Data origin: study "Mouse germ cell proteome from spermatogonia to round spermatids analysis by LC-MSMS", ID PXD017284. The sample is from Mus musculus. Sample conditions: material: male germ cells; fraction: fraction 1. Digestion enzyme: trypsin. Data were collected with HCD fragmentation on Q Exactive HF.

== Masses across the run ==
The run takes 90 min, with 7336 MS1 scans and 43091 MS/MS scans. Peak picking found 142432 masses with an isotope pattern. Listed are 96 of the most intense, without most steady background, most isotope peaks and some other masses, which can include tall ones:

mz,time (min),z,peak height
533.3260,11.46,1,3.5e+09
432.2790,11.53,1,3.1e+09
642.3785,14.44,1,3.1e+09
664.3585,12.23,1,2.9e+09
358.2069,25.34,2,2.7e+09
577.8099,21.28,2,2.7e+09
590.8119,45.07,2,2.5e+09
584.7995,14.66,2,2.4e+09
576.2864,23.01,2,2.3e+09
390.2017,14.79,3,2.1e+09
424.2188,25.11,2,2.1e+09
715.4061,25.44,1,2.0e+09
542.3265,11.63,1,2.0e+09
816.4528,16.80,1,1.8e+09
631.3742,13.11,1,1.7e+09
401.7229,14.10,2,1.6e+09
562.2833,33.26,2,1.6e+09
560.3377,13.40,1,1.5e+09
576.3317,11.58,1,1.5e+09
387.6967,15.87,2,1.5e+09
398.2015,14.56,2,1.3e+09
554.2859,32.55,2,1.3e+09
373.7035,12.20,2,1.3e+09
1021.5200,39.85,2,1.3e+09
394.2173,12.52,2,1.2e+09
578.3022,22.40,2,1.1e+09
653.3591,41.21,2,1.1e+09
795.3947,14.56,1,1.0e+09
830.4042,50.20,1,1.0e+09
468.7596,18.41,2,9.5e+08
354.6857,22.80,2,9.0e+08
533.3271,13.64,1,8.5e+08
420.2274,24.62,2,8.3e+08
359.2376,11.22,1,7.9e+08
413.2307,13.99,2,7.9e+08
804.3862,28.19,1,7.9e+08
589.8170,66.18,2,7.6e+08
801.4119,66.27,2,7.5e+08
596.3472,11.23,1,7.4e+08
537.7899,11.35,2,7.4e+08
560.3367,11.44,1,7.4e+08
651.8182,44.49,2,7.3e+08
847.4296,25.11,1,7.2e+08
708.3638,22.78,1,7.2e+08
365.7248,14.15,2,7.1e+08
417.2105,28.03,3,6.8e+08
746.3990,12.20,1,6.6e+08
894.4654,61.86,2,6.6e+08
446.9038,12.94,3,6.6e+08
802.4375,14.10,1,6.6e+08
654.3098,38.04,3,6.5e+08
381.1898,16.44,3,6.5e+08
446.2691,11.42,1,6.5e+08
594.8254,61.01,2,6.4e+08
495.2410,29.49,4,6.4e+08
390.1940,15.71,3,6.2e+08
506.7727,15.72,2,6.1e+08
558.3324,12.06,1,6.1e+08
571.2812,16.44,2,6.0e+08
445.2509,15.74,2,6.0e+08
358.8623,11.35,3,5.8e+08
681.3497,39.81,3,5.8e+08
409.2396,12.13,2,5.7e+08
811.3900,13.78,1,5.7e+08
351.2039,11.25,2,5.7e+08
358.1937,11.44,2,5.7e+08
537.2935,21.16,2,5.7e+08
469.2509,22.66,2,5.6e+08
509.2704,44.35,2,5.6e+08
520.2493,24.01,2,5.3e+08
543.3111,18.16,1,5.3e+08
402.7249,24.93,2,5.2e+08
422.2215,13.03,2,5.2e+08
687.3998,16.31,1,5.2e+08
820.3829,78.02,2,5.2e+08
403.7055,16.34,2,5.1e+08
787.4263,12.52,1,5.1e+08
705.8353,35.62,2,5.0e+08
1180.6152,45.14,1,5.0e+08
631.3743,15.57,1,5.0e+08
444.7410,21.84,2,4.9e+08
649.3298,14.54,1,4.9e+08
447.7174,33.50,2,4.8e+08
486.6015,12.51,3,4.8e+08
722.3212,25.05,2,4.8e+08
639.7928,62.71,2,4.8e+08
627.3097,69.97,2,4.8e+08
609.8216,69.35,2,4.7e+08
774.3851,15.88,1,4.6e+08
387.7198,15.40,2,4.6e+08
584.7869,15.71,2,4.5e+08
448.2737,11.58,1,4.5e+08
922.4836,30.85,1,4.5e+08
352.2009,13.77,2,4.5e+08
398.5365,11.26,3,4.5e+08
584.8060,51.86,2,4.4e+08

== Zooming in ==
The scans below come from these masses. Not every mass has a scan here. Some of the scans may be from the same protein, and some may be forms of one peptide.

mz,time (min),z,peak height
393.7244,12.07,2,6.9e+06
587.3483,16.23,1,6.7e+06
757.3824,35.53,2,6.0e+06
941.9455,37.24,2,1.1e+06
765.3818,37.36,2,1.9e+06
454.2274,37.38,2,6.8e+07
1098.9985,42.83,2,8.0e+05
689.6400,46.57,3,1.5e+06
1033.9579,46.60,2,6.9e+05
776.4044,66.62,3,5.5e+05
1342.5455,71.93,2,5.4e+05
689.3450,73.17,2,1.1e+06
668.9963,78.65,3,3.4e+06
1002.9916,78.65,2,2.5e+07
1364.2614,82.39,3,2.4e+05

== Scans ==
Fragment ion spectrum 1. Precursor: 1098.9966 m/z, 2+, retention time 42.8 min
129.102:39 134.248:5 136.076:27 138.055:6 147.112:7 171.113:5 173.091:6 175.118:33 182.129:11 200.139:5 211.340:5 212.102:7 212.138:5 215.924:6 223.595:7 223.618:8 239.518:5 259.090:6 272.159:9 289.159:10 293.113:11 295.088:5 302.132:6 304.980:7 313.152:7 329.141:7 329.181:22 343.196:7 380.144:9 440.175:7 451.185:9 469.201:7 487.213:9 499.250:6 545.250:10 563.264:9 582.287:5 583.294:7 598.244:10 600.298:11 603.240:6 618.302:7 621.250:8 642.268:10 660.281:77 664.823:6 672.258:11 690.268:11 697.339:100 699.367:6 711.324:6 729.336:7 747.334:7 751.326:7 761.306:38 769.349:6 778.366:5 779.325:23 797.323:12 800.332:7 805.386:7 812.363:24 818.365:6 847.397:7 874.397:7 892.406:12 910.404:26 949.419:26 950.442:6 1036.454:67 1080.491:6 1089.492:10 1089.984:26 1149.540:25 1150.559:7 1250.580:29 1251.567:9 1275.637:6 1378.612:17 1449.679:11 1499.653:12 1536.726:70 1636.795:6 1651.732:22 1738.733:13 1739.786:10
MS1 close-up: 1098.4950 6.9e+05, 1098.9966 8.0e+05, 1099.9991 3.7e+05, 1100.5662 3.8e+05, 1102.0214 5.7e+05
Candidate: KAEESN(+0.98)SAQTLSHDGGFFNR as its M+1 isotope - 90%
Source protein: G kinase-anchoring protein 1 (Gkap1, Q9JMB0)
Interpreted peaks:
m/z 697.339: y6
m/z 660.281: b6
m/z 1536.726: y14
m/z 1036.454: y9
m/z 175.118: y1
m/z 1250.580: y11
m/z 949.419: y8
m/z 1089.984: precursor-NH3^2+
m/z 1149.540: y10
m/z 812.363: y7
m/z 329.181: b3
m/z 1651.732: y15
m/z 1499.653: b14
m/z 1449.679: y13
m/z 182.129: b2-H2O
m/z 642.268: b6-H2O
m/z 545.250: b5
m/z 1089.492: precursor-H2O^2+
m/z 289.159: y2
m/z 800.332: b8-H2O
m/z 343.196: int QTL
m/z 583.294: y4
m/z 259.090: int EE
m/z 200.139: b2

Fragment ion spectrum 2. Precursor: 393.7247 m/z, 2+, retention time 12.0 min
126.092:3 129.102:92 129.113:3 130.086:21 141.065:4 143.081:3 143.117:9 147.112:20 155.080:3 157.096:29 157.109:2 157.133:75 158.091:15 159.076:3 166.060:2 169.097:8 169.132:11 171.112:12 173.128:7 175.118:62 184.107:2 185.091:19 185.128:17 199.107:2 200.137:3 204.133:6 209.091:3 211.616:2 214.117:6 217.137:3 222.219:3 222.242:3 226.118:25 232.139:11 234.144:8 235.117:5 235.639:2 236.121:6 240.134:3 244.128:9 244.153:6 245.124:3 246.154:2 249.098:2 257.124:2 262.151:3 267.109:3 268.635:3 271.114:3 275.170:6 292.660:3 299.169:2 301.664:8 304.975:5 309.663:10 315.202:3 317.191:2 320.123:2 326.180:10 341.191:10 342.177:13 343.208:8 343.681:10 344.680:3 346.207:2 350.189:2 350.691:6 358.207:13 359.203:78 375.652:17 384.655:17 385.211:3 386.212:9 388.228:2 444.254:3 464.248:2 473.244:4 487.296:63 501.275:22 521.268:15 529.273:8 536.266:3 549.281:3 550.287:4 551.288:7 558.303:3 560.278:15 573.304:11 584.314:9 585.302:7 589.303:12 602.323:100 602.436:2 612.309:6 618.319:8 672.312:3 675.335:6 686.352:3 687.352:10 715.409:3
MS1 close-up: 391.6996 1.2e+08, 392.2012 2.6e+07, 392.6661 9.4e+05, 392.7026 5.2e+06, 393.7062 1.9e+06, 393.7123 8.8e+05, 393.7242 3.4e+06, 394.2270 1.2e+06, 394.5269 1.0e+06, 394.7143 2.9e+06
Candidate: ALDKPSR - 99%
Source protein: Periphilin-1 (Pphln1, Q8K2H1)
Interpreted peaks:
m/z 602.323: y5
m/z 359.203: y3
m/z 157.133: a2
m/z 487.296: y4
m/z 175.118: y1
m/z 157.096: int PS-CO
m/z 185.091: int PS
m/z 185.128: b2
m/z 158.091: y1-NH3
m/z 342.177: y3-NH3
m/z 358.207: y6^2+
m/z 341.191: y3-H2O
m/z 244.128: int DK
m/z 584.314: y5-H2O
m/z 301.664: y5^2+
m/z 585.302: y5-NH3
m/z 244.153: y4^2+
m/z 262.151: y2
m/z 292.660: y5-H2O^2+
m/z 385.211: precursor-NH3^2+
m/z 715.409: y6
m/z 129.113: imm. R
m/z 245.124: y2-NH3
m/z 157.109: y1-H2O
m/z 235.639: y4-NH3^2+

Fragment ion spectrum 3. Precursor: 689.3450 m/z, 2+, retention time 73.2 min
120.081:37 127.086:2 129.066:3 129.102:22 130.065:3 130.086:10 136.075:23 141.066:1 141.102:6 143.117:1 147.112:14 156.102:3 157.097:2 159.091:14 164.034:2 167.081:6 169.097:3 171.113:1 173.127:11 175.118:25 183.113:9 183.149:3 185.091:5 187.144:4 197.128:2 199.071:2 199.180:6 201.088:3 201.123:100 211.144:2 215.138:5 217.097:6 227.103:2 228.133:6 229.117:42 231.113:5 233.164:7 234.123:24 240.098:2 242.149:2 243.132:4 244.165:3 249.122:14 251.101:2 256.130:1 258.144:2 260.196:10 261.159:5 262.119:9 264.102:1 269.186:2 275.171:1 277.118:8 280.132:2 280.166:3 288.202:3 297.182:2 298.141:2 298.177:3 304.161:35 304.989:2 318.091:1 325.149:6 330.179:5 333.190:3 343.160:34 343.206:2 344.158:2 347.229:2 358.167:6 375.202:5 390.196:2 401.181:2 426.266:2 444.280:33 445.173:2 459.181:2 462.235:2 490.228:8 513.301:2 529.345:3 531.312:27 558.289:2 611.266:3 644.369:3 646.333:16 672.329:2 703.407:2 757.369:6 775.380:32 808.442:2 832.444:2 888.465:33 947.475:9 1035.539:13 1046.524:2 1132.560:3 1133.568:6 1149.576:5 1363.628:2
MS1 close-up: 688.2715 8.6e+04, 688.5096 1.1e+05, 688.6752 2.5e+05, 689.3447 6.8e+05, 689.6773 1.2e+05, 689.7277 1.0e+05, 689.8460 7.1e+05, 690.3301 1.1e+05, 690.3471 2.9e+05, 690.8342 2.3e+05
Candidate: DLNFLEDSPSLK - 99%
Source protein: Serine/threonine-protein kinase SIK2 (Sik2, Q8CFH6)
Interpreted peaks:
m/z 201.123: a2
m/z 229.117: b2
m/z 120.081: imm. F
m/z 343.160: b3
m/z 888.465: y8
m/z 444.280: y4
m/z 775.380: y7
m/z 531.312: y5
m/z 234.123: int NF-CO
m/z 129.102: y1-H2O
m/z 646.333: y6
m/z 147.112: y1
m/z 1035.539: y9
m/z 130.086: y1-NH3
m/z 260.196: y2
m/z 262.119: int NF
m/z 490.228: b4
m/z 233.164: int FL-CO
m/z 228.133: int LN
m/z 167.081: int SP-H2O
m/z 325.149: b3-H2O
m/z 757.369: y7-H2O
m/z 215.138: int LE-CO
m/z 1149.576: y10
m/z 185.091: int SP
m/z 375.202: int LNF
m/z 261.159: int FL
m/z 243.132: int LE
m/z 280.166: int PSL-H2O
m/z 298.177: int PSL
m/z 347.229: y3
m/z 462.235: a4
m/z 426.266: y4-H2O
m/z 157.097: int SP-CO
m/z 513.301: y5-H2O
Probably mixed in: EFLLSLDDSVDETEAVKR (3+), giving y1 175.118, b2 277.118, y6 703.407, y7 832.444, y8 947.475, b12 1363.628

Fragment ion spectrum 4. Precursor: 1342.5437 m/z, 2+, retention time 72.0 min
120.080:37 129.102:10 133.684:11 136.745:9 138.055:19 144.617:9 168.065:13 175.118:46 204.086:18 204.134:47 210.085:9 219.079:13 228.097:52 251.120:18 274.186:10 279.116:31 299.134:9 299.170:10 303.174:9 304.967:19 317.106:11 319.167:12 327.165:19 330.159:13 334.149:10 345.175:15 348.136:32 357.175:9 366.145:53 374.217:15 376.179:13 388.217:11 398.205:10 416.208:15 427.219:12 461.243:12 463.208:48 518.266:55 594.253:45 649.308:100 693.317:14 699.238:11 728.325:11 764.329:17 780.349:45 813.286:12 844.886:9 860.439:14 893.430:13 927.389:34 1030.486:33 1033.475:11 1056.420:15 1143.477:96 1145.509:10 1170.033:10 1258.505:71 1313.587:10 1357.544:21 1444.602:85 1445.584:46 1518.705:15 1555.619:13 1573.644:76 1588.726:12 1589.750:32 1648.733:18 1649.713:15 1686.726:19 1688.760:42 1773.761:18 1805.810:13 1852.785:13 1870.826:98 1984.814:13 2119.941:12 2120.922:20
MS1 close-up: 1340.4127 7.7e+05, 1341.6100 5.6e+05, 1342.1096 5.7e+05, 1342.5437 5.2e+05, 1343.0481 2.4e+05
Candidate: MFSMSDNPSLESVDSEYDMGSAQR as its M+1 isotope - 99%
Source protein: Serine/threonine-protein kinase SIK2 (Sik2, Q8CFH6)
Interpreted peaks:
m/z 649.308: y6
m/z 1870.826: y17
m/z 1143.477: y10
m/z 1444.602: y13
m/z 1573.644: y14
m/z 1258.505: y11
m/z 518.266: y5
m/z 366.145: b3
m/z 175.118: y1
m/z 120.080: imm. F
m/z 927.389: y8
m/z 348.136: b3-H2O
m/z 279.116: b2
m/z 1357.544: y12
m/z 1686.726: y15
m/z 1773.761: y16
m/z 251.120: a2
m/z 764.329: y7
m/z 374.217: y3
m/z 219.079: int SM
m/z 1555.619: y14-H2O
m/z 1852.785: y17-H2O
m/z 461.243: y4
m/z 813.286: b7
m/z 427.219: int PSLE
m/z 699.238: b6
m/z 317.106: int SDN
m/z 299.134: int NPS
m/z 303.174: y2

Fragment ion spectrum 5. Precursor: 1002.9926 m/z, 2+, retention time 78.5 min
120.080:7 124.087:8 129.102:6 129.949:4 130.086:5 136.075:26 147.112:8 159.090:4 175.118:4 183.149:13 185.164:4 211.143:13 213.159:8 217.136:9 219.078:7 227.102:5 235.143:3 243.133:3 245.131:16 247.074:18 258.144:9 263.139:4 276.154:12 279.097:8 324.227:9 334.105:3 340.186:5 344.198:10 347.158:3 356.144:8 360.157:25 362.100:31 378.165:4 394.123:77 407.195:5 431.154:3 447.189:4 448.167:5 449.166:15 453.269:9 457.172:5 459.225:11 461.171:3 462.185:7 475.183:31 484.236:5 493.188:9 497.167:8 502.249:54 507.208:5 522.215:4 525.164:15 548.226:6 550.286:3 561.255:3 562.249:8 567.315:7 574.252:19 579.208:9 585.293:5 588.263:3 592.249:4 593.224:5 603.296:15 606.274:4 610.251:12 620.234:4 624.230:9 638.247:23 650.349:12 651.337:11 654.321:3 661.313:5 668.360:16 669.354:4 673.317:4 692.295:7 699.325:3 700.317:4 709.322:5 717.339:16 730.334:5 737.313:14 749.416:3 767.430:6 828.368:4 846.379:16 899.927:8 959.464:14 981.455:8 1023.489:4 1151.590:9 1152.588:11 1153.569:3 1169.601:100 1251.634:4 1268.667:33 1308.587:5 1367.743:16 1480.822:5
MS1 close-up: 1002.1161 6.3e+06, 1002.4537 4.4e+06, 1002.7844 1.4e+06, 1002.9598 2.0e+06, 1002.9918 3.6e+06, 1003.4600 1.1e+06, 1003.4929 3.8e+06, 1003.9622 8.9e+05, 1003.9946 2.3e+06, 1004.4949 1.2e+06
Candidate: YDDMLVVPIIENTPEEK - 99%
Source protein: Methylthioribulose-1-phosphate dehydratase (Apip, Q9WVQ5)
Interpreted peaks:
m/z 1169.601: y10
m/z 394.123: b3
m/z 502.249: y4
m/z 1268.667: y11
m/z 362.100: int DDM
m/z 475.183: int DDML
m/z 136.075: imm. Y
m/z 360.157: int DML
m/z 638.247: b5
m/z 247.074: int DM
m/z 717.339: y6
m/z 245.131: int ML
m/z 846.379: y7
m/z 668.360: int PIIENT
m/z 1367.743: y12
m/z 525.164: b4
m/z 603.296: y5
m/z 737.313: b6
m/z 959.464: y8
m/z 211.143: int PI
m/z 183.149: int PI-CO
m/z 276.154: y2
m/z 610.251: a5
m/z 1152.588: y10-H2O iso1
m/z 459.225: int DMLV
m/z 344.198: int MLV
m/z 453.269: int PIIE
m/z 324.227: int PII
m/z 1151.590: y10-H2O
m/z 258.144: y2-H2O
m/z 217.136: int ML-CO
m/z 147.112: y1
m/z 279.097: b2
m/z 497.167: a4
m/z 356.144: int PEE
m/z 213.159: int LV
m/z 219.078: int DM-CO
m/z 567.315: int PIIEN
m/z 129.102: y1-H2O
m/z 709.322: a6
m/z 484.236: y4-H2O
m/z 227.102: int PE
m/z 130.086: y1-NH3
m/z 1480.822: y13
m/z 700.317: y6-NH3
m/z 620.234: b5-H2O
m/z 1251.634: y11-NH3
m/z 828.368: y7-H2O
m/z 185.164: int LV-CO
m/z 243.133: int IE
m/z 699.325: y6-H2O

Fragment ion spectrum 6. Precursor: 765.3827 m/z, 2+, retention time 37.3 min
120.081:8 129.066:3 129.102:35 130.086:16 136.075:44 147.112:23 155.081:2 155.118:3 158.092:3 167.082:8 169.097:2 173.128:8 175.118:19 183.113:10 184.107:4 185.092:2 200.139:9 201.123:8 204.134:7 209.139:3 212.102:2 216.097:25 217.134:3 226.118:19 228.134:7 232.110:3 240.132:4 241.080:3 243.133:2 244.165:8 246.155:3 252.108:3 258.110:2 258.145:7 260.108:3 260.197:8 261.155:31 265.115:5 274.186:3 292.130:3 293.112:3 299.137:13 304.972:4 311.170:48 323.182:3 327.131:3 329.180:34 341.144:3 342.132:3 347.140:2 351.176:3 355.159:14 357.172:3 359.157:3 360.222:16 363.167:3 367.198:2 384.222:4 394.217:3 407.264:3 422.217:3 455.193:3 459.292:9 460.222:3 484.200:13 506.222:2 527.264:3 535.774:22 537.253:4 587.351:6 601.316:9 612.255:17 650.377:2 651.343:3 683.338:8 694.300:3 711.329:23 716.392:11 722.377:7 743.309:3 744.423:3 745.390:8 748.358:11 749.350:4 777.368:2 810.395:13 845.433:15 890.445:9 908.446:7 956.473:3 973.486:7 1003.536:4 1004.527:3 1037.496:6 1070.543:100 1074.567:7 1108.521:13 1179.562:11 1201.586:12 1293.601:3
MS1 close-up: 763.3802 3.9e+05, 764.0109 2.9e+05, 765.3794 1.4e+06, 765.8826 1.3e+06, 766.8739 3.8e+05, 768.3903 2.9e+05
Candidate: LSQMPQEEQVVGGK - 99%
Source protein: Bromodomain testis-specific protein (Brdt, Q91Y44)
Interpreted peaks:
m/z 1070.543: y10
m/z 311.170: b3-H2O
m/z 129.102: y1-H2O
m/z 329.180: b3
m/z 261.155: y3
m/z 216.097: int SQ
m/z 147.112: y1
m/z 711.329: int PQEEQV
m/z 535.774: y10^2+
m/z 226.118: int PQ
m/z 360.222: y4
m/z 130.086: y1-NH3
m/z 845.433: y8
m/z 355.159: int PQE
m/z 484.200: int PQEE
m/z 1201.586: y11
m/z 716.392: y7
m/z 183.113: b2-H2O
m/z 459.292: y5
m/z 200.139: int QV-CO
m/z 173.128: a2
m/z 201.123: b2
m/z 973.486: y9
m/z 228.134: int QV
m/z 204.134: y2
m/z 587.351: y6
m/z 384.222: int QVVG
m/z 527.264: y10-NH3^2+
m/z 956.473: y9-NH3
m/z 460.222: b4
m/z 258.110: int QE
m/z 347.140: int SQM

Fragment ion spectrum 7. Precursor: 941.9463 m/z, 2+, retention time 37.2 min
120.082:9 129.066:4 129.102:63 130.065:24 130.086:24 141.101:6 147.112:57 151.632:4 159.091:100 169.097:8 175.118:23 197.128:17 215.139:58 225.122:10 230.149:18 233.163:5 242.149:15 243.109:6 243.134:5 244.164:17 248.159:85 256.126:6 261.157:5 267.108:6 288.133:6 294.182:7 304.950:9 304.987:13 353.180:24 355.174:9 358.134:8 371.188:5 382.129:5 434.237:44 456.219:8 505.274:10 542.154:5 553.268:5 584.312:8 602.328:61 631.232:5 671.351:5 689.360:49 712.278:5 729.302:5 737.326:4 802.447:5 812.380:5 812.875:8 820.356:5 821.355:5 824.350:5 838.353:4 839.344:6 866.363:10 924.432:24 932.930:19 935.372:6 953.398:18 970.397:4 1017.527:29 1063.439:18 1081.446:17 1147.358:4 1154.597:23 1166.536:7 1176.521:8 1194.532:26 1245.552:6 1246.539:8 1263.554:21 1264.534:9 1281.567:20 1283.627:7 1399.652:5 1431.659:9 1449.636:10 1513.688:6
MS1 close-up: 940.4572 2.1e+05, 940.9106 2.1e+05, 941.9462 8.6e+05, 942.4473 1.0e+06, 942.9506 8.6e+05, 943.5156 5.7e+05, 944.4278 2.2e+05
Candidate: EIQNDEHSQISPAWTK - 99%
Source protein: SMC5-SMC6 complex localization factor protein 1 (Slf1, Q8R3P9)
Interpreted peaks:
m/z 159.091: imm. W
m/z 248.159: y2
m/z 129.102: y1-H2O
m/z 602.328: y5
m/z 215.139: a2
m/z 147.112: y1
m/z 689.360: y6
m/z 434.237: y3
m/z 1017.527: y9
m/z 1194.532: b10
m/z 353.180: b3-H2O
m/z 130.086: y1-NH3
m/z 1154.597: y10
m/z 1263.554: b11-H2O
m/z 1281.567: b11
m/z 932.930: precursor-H2O^2+
m/z 1063.439: b9-H2O
m/z 230.149: y2-H2O
m/z 953.398: b8
m/z 1081.446: b9
m/z 242.149: int IQ
m/z 505.274: y4
m/z 1449.636: b13
m/z 866.363: b7
m/z 225.122: b2-H2O
m/z 1431.659: b13-H2O
m/z 355.174: int PAW
m/z 1264.534: b11-NH3
m/z 358.134: int QND
m/z 169.097: int PA
m/z 1176.521: b10-H2O
m/z 584.312: y5-H2O
m/z 812.875: y14-NH3^2+ iso1
m/z 1283.627: y11
m/z 1166.536: a10
m/z 935.372: b8-H2O
m/z 267.108: int EH
m/z 256.126: int SPA
m/z 288.133: int WT
m/z 243.109: int QN
m/z 141.101: int PA-CO
m/z 671.351: y6-H2O
m/z 712.278: b6-NH3
m/z 802.447: y7
m/z 243.134: b2
m/z 371.188: b3
m/z 812.380: y14-NH3^2+
m/z 729.302: b6

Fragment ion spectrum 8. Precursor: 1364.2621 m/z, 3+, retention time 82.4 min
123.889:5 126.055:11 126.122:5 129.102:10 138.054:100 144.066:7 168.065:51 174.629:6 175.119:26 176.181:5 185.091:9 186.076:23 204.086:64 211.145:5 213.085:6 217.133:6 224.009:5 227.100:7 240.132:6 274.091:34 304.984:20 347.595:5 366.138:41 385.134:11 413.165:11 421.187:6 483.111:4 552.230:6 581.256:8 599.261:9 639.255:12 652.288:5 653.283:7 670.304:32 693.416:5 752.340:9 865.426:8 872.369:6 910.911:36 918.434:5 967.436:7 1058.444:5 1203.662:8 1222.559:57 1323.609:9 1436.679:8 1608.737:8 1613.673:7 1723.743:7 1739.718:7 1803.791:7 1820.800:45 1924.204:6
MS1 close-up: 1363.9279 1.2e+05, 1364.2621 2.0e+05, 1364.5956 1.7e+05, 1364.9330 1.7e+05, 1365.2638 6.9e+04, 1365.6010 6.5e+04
Candidate: KEPDAEPAEGEEEEAQAATTDAPN(+0.98)GDLTPEMILSMMDR as its M+1 isotope - 90%
Source protein: Transcriptional repressor CTCF (Ctcf, Q61164)
Interpreted peaks:
m/z 1222.559: y10
m/z 1820.800: y16
m/z 910.911: y16^2+
m/z 670.304: b6
m/z 175.119: y1
m/z 639.255: y5
m/z 385.134: int PN(+0.98)GD
m/z 413.165: int EPDA
m/z 1323.609: y11
m/z 752.340: y6
m/z 599.261: int PN(+0.98)GDLT
m/z 1436.679: y12
m/z 581.256: int PDAEPA
m/z 1608.737: y14
m/z 865.426: y7
m/z 227.100: b4-NH3^2+
m/z 653.283: b6-NH3
m/z 1739.718: b16
m/z 1803.791: y16-NH3
m/z 967.436: b9
m/z 1723.743: y15
m/z 552.230: y4
m/z 421.187: y3
m/z 240.132: b2-H2O
m/z 652.288: b6-H2O

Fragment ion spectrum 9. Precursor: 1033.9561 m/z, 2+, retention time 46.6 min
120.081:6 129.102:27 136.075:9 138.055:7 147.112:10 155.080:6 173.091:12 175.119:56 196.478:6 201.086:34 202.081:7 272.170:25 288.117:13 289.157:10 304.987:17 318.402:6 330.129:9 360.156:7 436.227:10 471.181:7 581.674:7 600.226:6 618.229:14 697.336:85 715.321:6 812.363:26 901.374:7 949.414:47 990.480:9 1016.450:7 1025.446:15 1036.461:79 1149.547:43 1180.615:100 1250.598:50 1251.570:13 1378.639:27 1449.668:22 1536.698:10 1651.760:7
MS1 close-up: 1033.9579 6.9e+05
Candidate: AEESNSAQTLSHDGGFFNR - 99%
Source protein: G kinase-anchoring protein 1 (Gkap1, Q9JMB0)
Interpreted peaks:
m/z 697.336: y6
m/z 1036.461: y9
m/z 175.119: y1
m/z 1250.598: y11
m/z 949.414: y8
m/z 1149.547: y10
m/z 201.086: b2
m/z 1378.639: y12
m/z 812.363: y7
m/z 1449.668: y13
m/z 1025.446: precursor-NH3^2+
m/z 618.229: b6
m/z 173.091: a2
m/z 1536.698: y14
m/z 436.227: y3
m/z 289.157: y2
m/z 330.129: b3
m/z 202.081: int SN
m/z 600.226: b6-H2O
m/z 120.081: imm. F

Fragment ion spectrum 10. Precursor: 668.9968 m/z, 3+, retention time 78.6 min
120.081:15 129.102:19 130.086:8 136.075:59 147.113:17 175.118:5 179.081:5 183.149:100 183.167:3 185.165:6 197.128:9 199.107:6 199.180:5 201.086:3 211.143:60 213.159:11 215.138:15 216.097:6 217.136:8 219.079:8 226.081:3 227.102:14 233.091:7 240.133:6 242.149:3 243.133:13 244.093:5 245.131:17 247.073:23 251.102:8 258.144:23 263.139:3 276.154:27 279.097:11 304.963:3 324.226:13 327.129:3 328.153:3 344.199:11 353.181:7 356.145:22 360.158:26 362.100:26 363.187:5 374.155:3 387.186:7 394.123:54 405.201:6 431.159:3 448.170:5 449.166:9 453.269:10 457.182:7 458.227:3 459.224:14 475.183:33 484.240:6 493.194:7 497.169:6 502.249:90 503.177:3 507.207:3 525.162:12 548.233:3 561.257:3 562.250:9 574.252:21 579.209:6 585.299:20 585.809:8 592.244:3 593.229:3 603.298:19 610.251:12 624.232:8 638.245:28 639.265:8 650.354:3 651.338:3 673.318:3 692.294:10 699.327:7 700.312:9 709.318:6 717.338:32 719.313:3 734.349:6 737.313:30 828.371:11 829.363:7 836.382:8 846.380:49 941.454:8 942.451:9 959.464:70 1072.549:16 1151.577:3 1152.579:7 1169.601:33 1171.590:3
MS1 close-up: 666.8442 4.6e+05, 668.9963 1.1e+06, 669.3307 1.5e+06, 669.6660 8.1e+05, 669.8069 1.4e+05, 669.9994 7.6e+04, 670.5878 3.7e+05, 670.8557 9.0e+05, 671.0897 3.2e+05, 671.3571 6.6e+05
Same neutral mass as scan 5, at another charge and at about the same time. The peaks in common include that scan's y1, y2, y4, y5, y6, y7, y8 and y10.
Candidate: YDDMLVVPIIENTPEEK - 99%
Source protein: Methylthioribulose-1-phosphate dehydratase (Apip, Q9WVQ5)
Interpreted peaks:
m/z 183.149: int PI-CO
m/z 502.249: y4
m/z 959.464: y8
m/z 211.143: int PI
m/z 136.075: imm. Y
m/z 394.123: b3
m/z 846.380: y7
m/z 475.183: int DDML
m/z 1169.601: y10
m/z 717.338: y6
m/z 737.313: b6
m/z 638.245: b5
m/z 276.154: y2
m/z 360.158: int DML
m/z 362.100: int DDM
m/z 247.073: int DM
m/z 258.144: y2-H2O
m/z 356.145: int PEE
m/z 585.299: y10^2+
m/z 603.298: y5
m/z 129.102: y1-H2O
m/z 147.113: y1
m/z 245.131: int ML
m/z 1072.549: y9
m/z 215.138: int IE-CO
m/z 227.102: int PE
m/z 459.224: int DMLV
m/z 243.133: int IE
m/z 324.226: int PII
m/z 525.162: b4
m/z 610.251: a5
m/z 828.371: y7-H2O
m/z 344.199: int MLV
m/z 213.159: int LV
m/z 279.097: b2
m/z 453.269: int PIIE
m/z 700.312: y6-NH3
m/z 197.128: int VP
m/z 942.451: y8-H2O iso1
m/z 836.382: b7
m/z 217.136: int ML-CO
m/z 130.086: y1-NH3
m/z 219.079: int DM-CO
m/z 251.102: a2
m/z 941.454: y8-H2O
m/z 699.327: y6-H2O
m/z 1152.579: y10-NH3
m/z 387.186: y3-H2O
m/z 497.169: a4
m/z 709.318: a6
m/z 185.165: int LV-CO
m/z 199.107: int TP
m/z 216.097: int NT
m/z 484.240: y4-H2O
m/z 405.201: y3
m/z 244.093: int EN
m/z 226.081: int EN-H2O
m/z 458.227: int IENT

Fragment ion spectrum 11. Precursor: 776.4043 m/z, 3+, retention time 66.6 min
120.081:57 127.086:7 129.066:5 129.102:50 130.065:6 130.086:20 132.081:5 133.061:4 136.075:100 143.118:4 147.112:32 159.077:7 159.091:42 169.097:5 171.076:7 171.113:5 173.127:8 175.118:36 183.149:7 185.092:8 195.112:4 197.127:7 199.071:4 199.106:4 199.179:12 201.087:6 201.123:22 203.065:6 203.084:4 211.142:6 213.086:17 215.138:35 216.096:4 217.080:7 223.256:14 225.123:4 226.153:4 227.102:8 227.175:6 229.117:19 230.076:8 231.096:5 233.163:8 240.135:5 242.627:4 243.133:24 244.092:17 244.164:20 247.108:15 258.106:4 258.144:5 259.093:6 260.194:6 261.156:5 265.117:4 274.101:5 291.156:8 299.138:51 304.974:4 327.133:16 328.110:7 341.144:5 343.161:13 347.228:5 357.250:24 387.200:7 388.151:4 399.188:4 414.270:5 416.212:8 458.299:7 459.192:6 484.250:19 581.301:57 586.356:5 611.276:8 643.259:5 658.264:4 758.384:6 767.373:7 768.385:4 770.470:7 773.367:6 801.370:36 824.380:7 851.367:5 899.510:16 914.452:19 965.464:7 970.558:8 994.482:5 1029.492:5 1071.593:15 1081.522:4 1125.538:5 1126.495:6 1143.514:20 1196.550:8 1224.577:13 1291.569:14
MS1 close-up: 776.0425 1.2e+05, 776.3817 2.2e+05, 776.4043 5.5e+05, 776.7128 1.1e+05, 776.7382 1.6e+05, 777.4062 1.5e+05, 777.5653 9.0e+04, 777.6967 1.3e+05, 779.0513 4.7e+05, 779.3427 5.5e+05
Candidate: ADRDITEIN(+0.98)NLTAEAIQTPLK - 70% / ADRDITEINN(+0.98)LTAEAIQTPLK - 20%
The peaks do not settle the modification site.
Source protein: Borealin (Cdca8, Q8BHX3)
Interpreted peaks (first sequence):
m/z 129.102: y1-H2O
m/z 801.370: b7
m/z 147.112: y1
m/z 357.250: y3
m/z 130.086: y1-NH3
m/z 1143.514: b10
m/z 914.452: b8
m/z 899.510: y8
m/z 1071.593: y10
m/z 970.558: y9
m/z 159.077: a2
m/z 458.299: y4
m/z 770.470: y7
m/z 1126.495: b10-NH3
m/z 260.194: y2
m/z 1029.492: b9
m/z 1125.538: b10-H2O
m/z 586.356: y5

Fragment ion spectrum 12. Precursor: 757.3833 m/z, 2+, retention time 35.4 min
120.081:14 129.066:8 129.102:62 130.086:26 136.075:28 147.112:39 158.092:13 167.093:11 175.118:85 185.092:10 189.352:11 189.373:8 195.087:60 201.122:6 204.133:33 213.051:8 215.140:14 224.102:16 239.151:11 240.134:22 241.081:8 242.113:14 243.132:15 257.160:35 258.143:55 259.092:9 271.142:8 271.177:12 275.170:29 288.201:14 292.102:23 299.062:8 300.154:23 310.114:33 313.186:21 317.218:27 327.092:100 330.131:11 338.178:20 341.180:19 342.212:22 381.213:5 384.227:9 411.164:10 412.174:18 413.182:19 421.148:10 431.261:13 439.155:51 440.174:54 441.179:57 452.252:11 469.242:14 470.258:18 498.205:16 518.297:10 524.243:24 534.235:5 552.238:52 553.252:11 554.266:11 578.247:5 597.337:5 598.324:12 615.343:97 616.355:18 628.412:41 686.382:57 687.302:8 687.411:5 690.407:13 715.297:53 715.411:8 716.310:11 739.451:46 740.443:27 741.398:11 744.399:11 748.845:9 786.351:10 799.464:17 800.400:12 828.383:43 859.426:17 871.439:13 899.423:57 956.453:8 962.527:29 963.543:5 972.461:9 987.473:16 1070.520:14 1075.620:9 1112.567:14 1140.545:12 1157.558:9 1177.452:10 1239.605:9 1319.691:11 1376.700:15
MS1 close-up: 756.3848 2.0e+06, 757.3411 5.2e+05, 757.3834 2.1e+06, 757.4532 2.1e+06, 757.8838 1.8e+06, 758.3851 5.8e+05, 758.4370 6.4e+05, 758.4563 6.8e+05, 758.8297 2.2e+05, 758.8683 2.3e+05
Candidate: HGN(+0.98)EIYIAPSGVQK - 99%
Source protein: Methylthioribulose-1-phosphate dehydratase (Apip, Q9WVQ5)
Interpreted peaks:
m/z 615.343: y6
m/z 129.102: y1-H2O
m/z 195.087: b2
m/z 899.423: b8
m/z 686.382: y7
m/z 258.143: y2-NH3
m/z 715.297: b6
m/z 552.238: b5
m/z 439.155: b4
m/z 828.383: b7
m/z 147.112: y1
m/z 257.160: y2-H2O
m/z 310.114: b3
m/z 275.170: y2
m/z 962.527: y9
m/z 136.075: imm. Y
m/z 130.086: y1-NH3
m/z 524.243: a5
m/z 292.102: b3-H2O
m/z 341.180: int PSGV
m/z 799.464: y8
m/z 224.102: int PSG-H2O
m/z 1376.700: y13
m/z 469.242: int PSGVQ
m/z 242.113: int PSG
m/z 431.261: y4
m/z 598.324: y6-NH3
m/z 167.093: a2
m/z 1319.691: y12
m/z 411.164: a4
m/z 518.297: y5
m/z 421.148: b4-H2O
m/z 1075.620: y10
m/z 1239.605: b12
m/z 534.235: b5-H2O
m/z 597.337: y6-H2O

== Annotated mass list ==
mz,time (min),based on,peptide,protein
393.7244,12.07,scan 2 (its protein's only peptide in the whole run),ALDKPSR,Pphln1 (rests on one peptide)
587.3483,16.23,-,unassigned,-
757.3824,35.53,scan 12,HGN(+0.98)EIYIAPSGVQK,Apip
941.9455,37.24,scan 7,EIQNDEHSQISPAWTK,Slf1
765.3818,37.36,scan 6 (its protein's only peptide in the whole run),LSQMPQEEQVVGGK,Brdt (rests on one peptide)
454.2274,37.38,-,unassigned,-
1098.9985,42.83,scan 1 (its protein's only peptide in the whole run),KAEESN(+0.98)SAQTLSHDGGFFNR as its M+1 isotope,Gkap1 (rests on one peptide)
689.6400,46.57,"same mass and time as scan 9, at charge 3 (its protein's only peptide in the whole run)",AEESNSAQTLSHDGGFFNR,Gkap1 (rests on one peptide)
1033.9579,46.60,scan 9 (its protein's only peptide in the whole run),AEESNSAQTLSHDGGFFNR,Gkap1 (rests on one peptide)
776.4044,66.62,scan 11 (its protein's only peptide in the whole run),ADRDITEIN(+0.98)NLTAEAIQTPLK (site uncertain),Cdca8 (rests on one peptide)
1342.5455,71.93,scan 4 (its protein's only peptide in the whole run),MFSMSDNPSLESVDSEYDMGSAQR as its M+1 isotope,Sik2 (rests on one peptide)
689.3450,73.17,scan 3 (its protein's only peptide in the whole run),DLNFLEDSPSLK,Sik2 (rests on one peptide)
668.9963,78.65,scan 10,YDDMLVVPIIENTPEEK,Apip
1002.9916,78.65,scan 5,YDDMLVVPIIENTPEEK,Apip
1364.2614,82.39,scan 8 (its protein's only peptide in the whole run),KEPDAEPAEGEEEEAQAATTDAPN(+0.98)GDLTPEMILSMMDR as its M+1 isotope,Ctcf (rests on one peptide)

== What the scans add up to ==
- Scans 1 and 9: 2 peptides of G kinase-anchoring protein 1 (Gkap1, Q9JMB0). These scans cover residues 193-212 of its 366 residues.
- Scans 3 and 4: 2 peptides of Serine/threonine-protein kinase SIK2 (Sik2, Q8CFH6). These scans cover residues 501-536 of its 931 residues.
- Scans 5, 10 and 12: 2 peptides of Methylthioribulose-1-phosphate dehydratase (Apip, Q9WVQ5). These scans cover residues 51-64 and 154-170 of its 241 residues.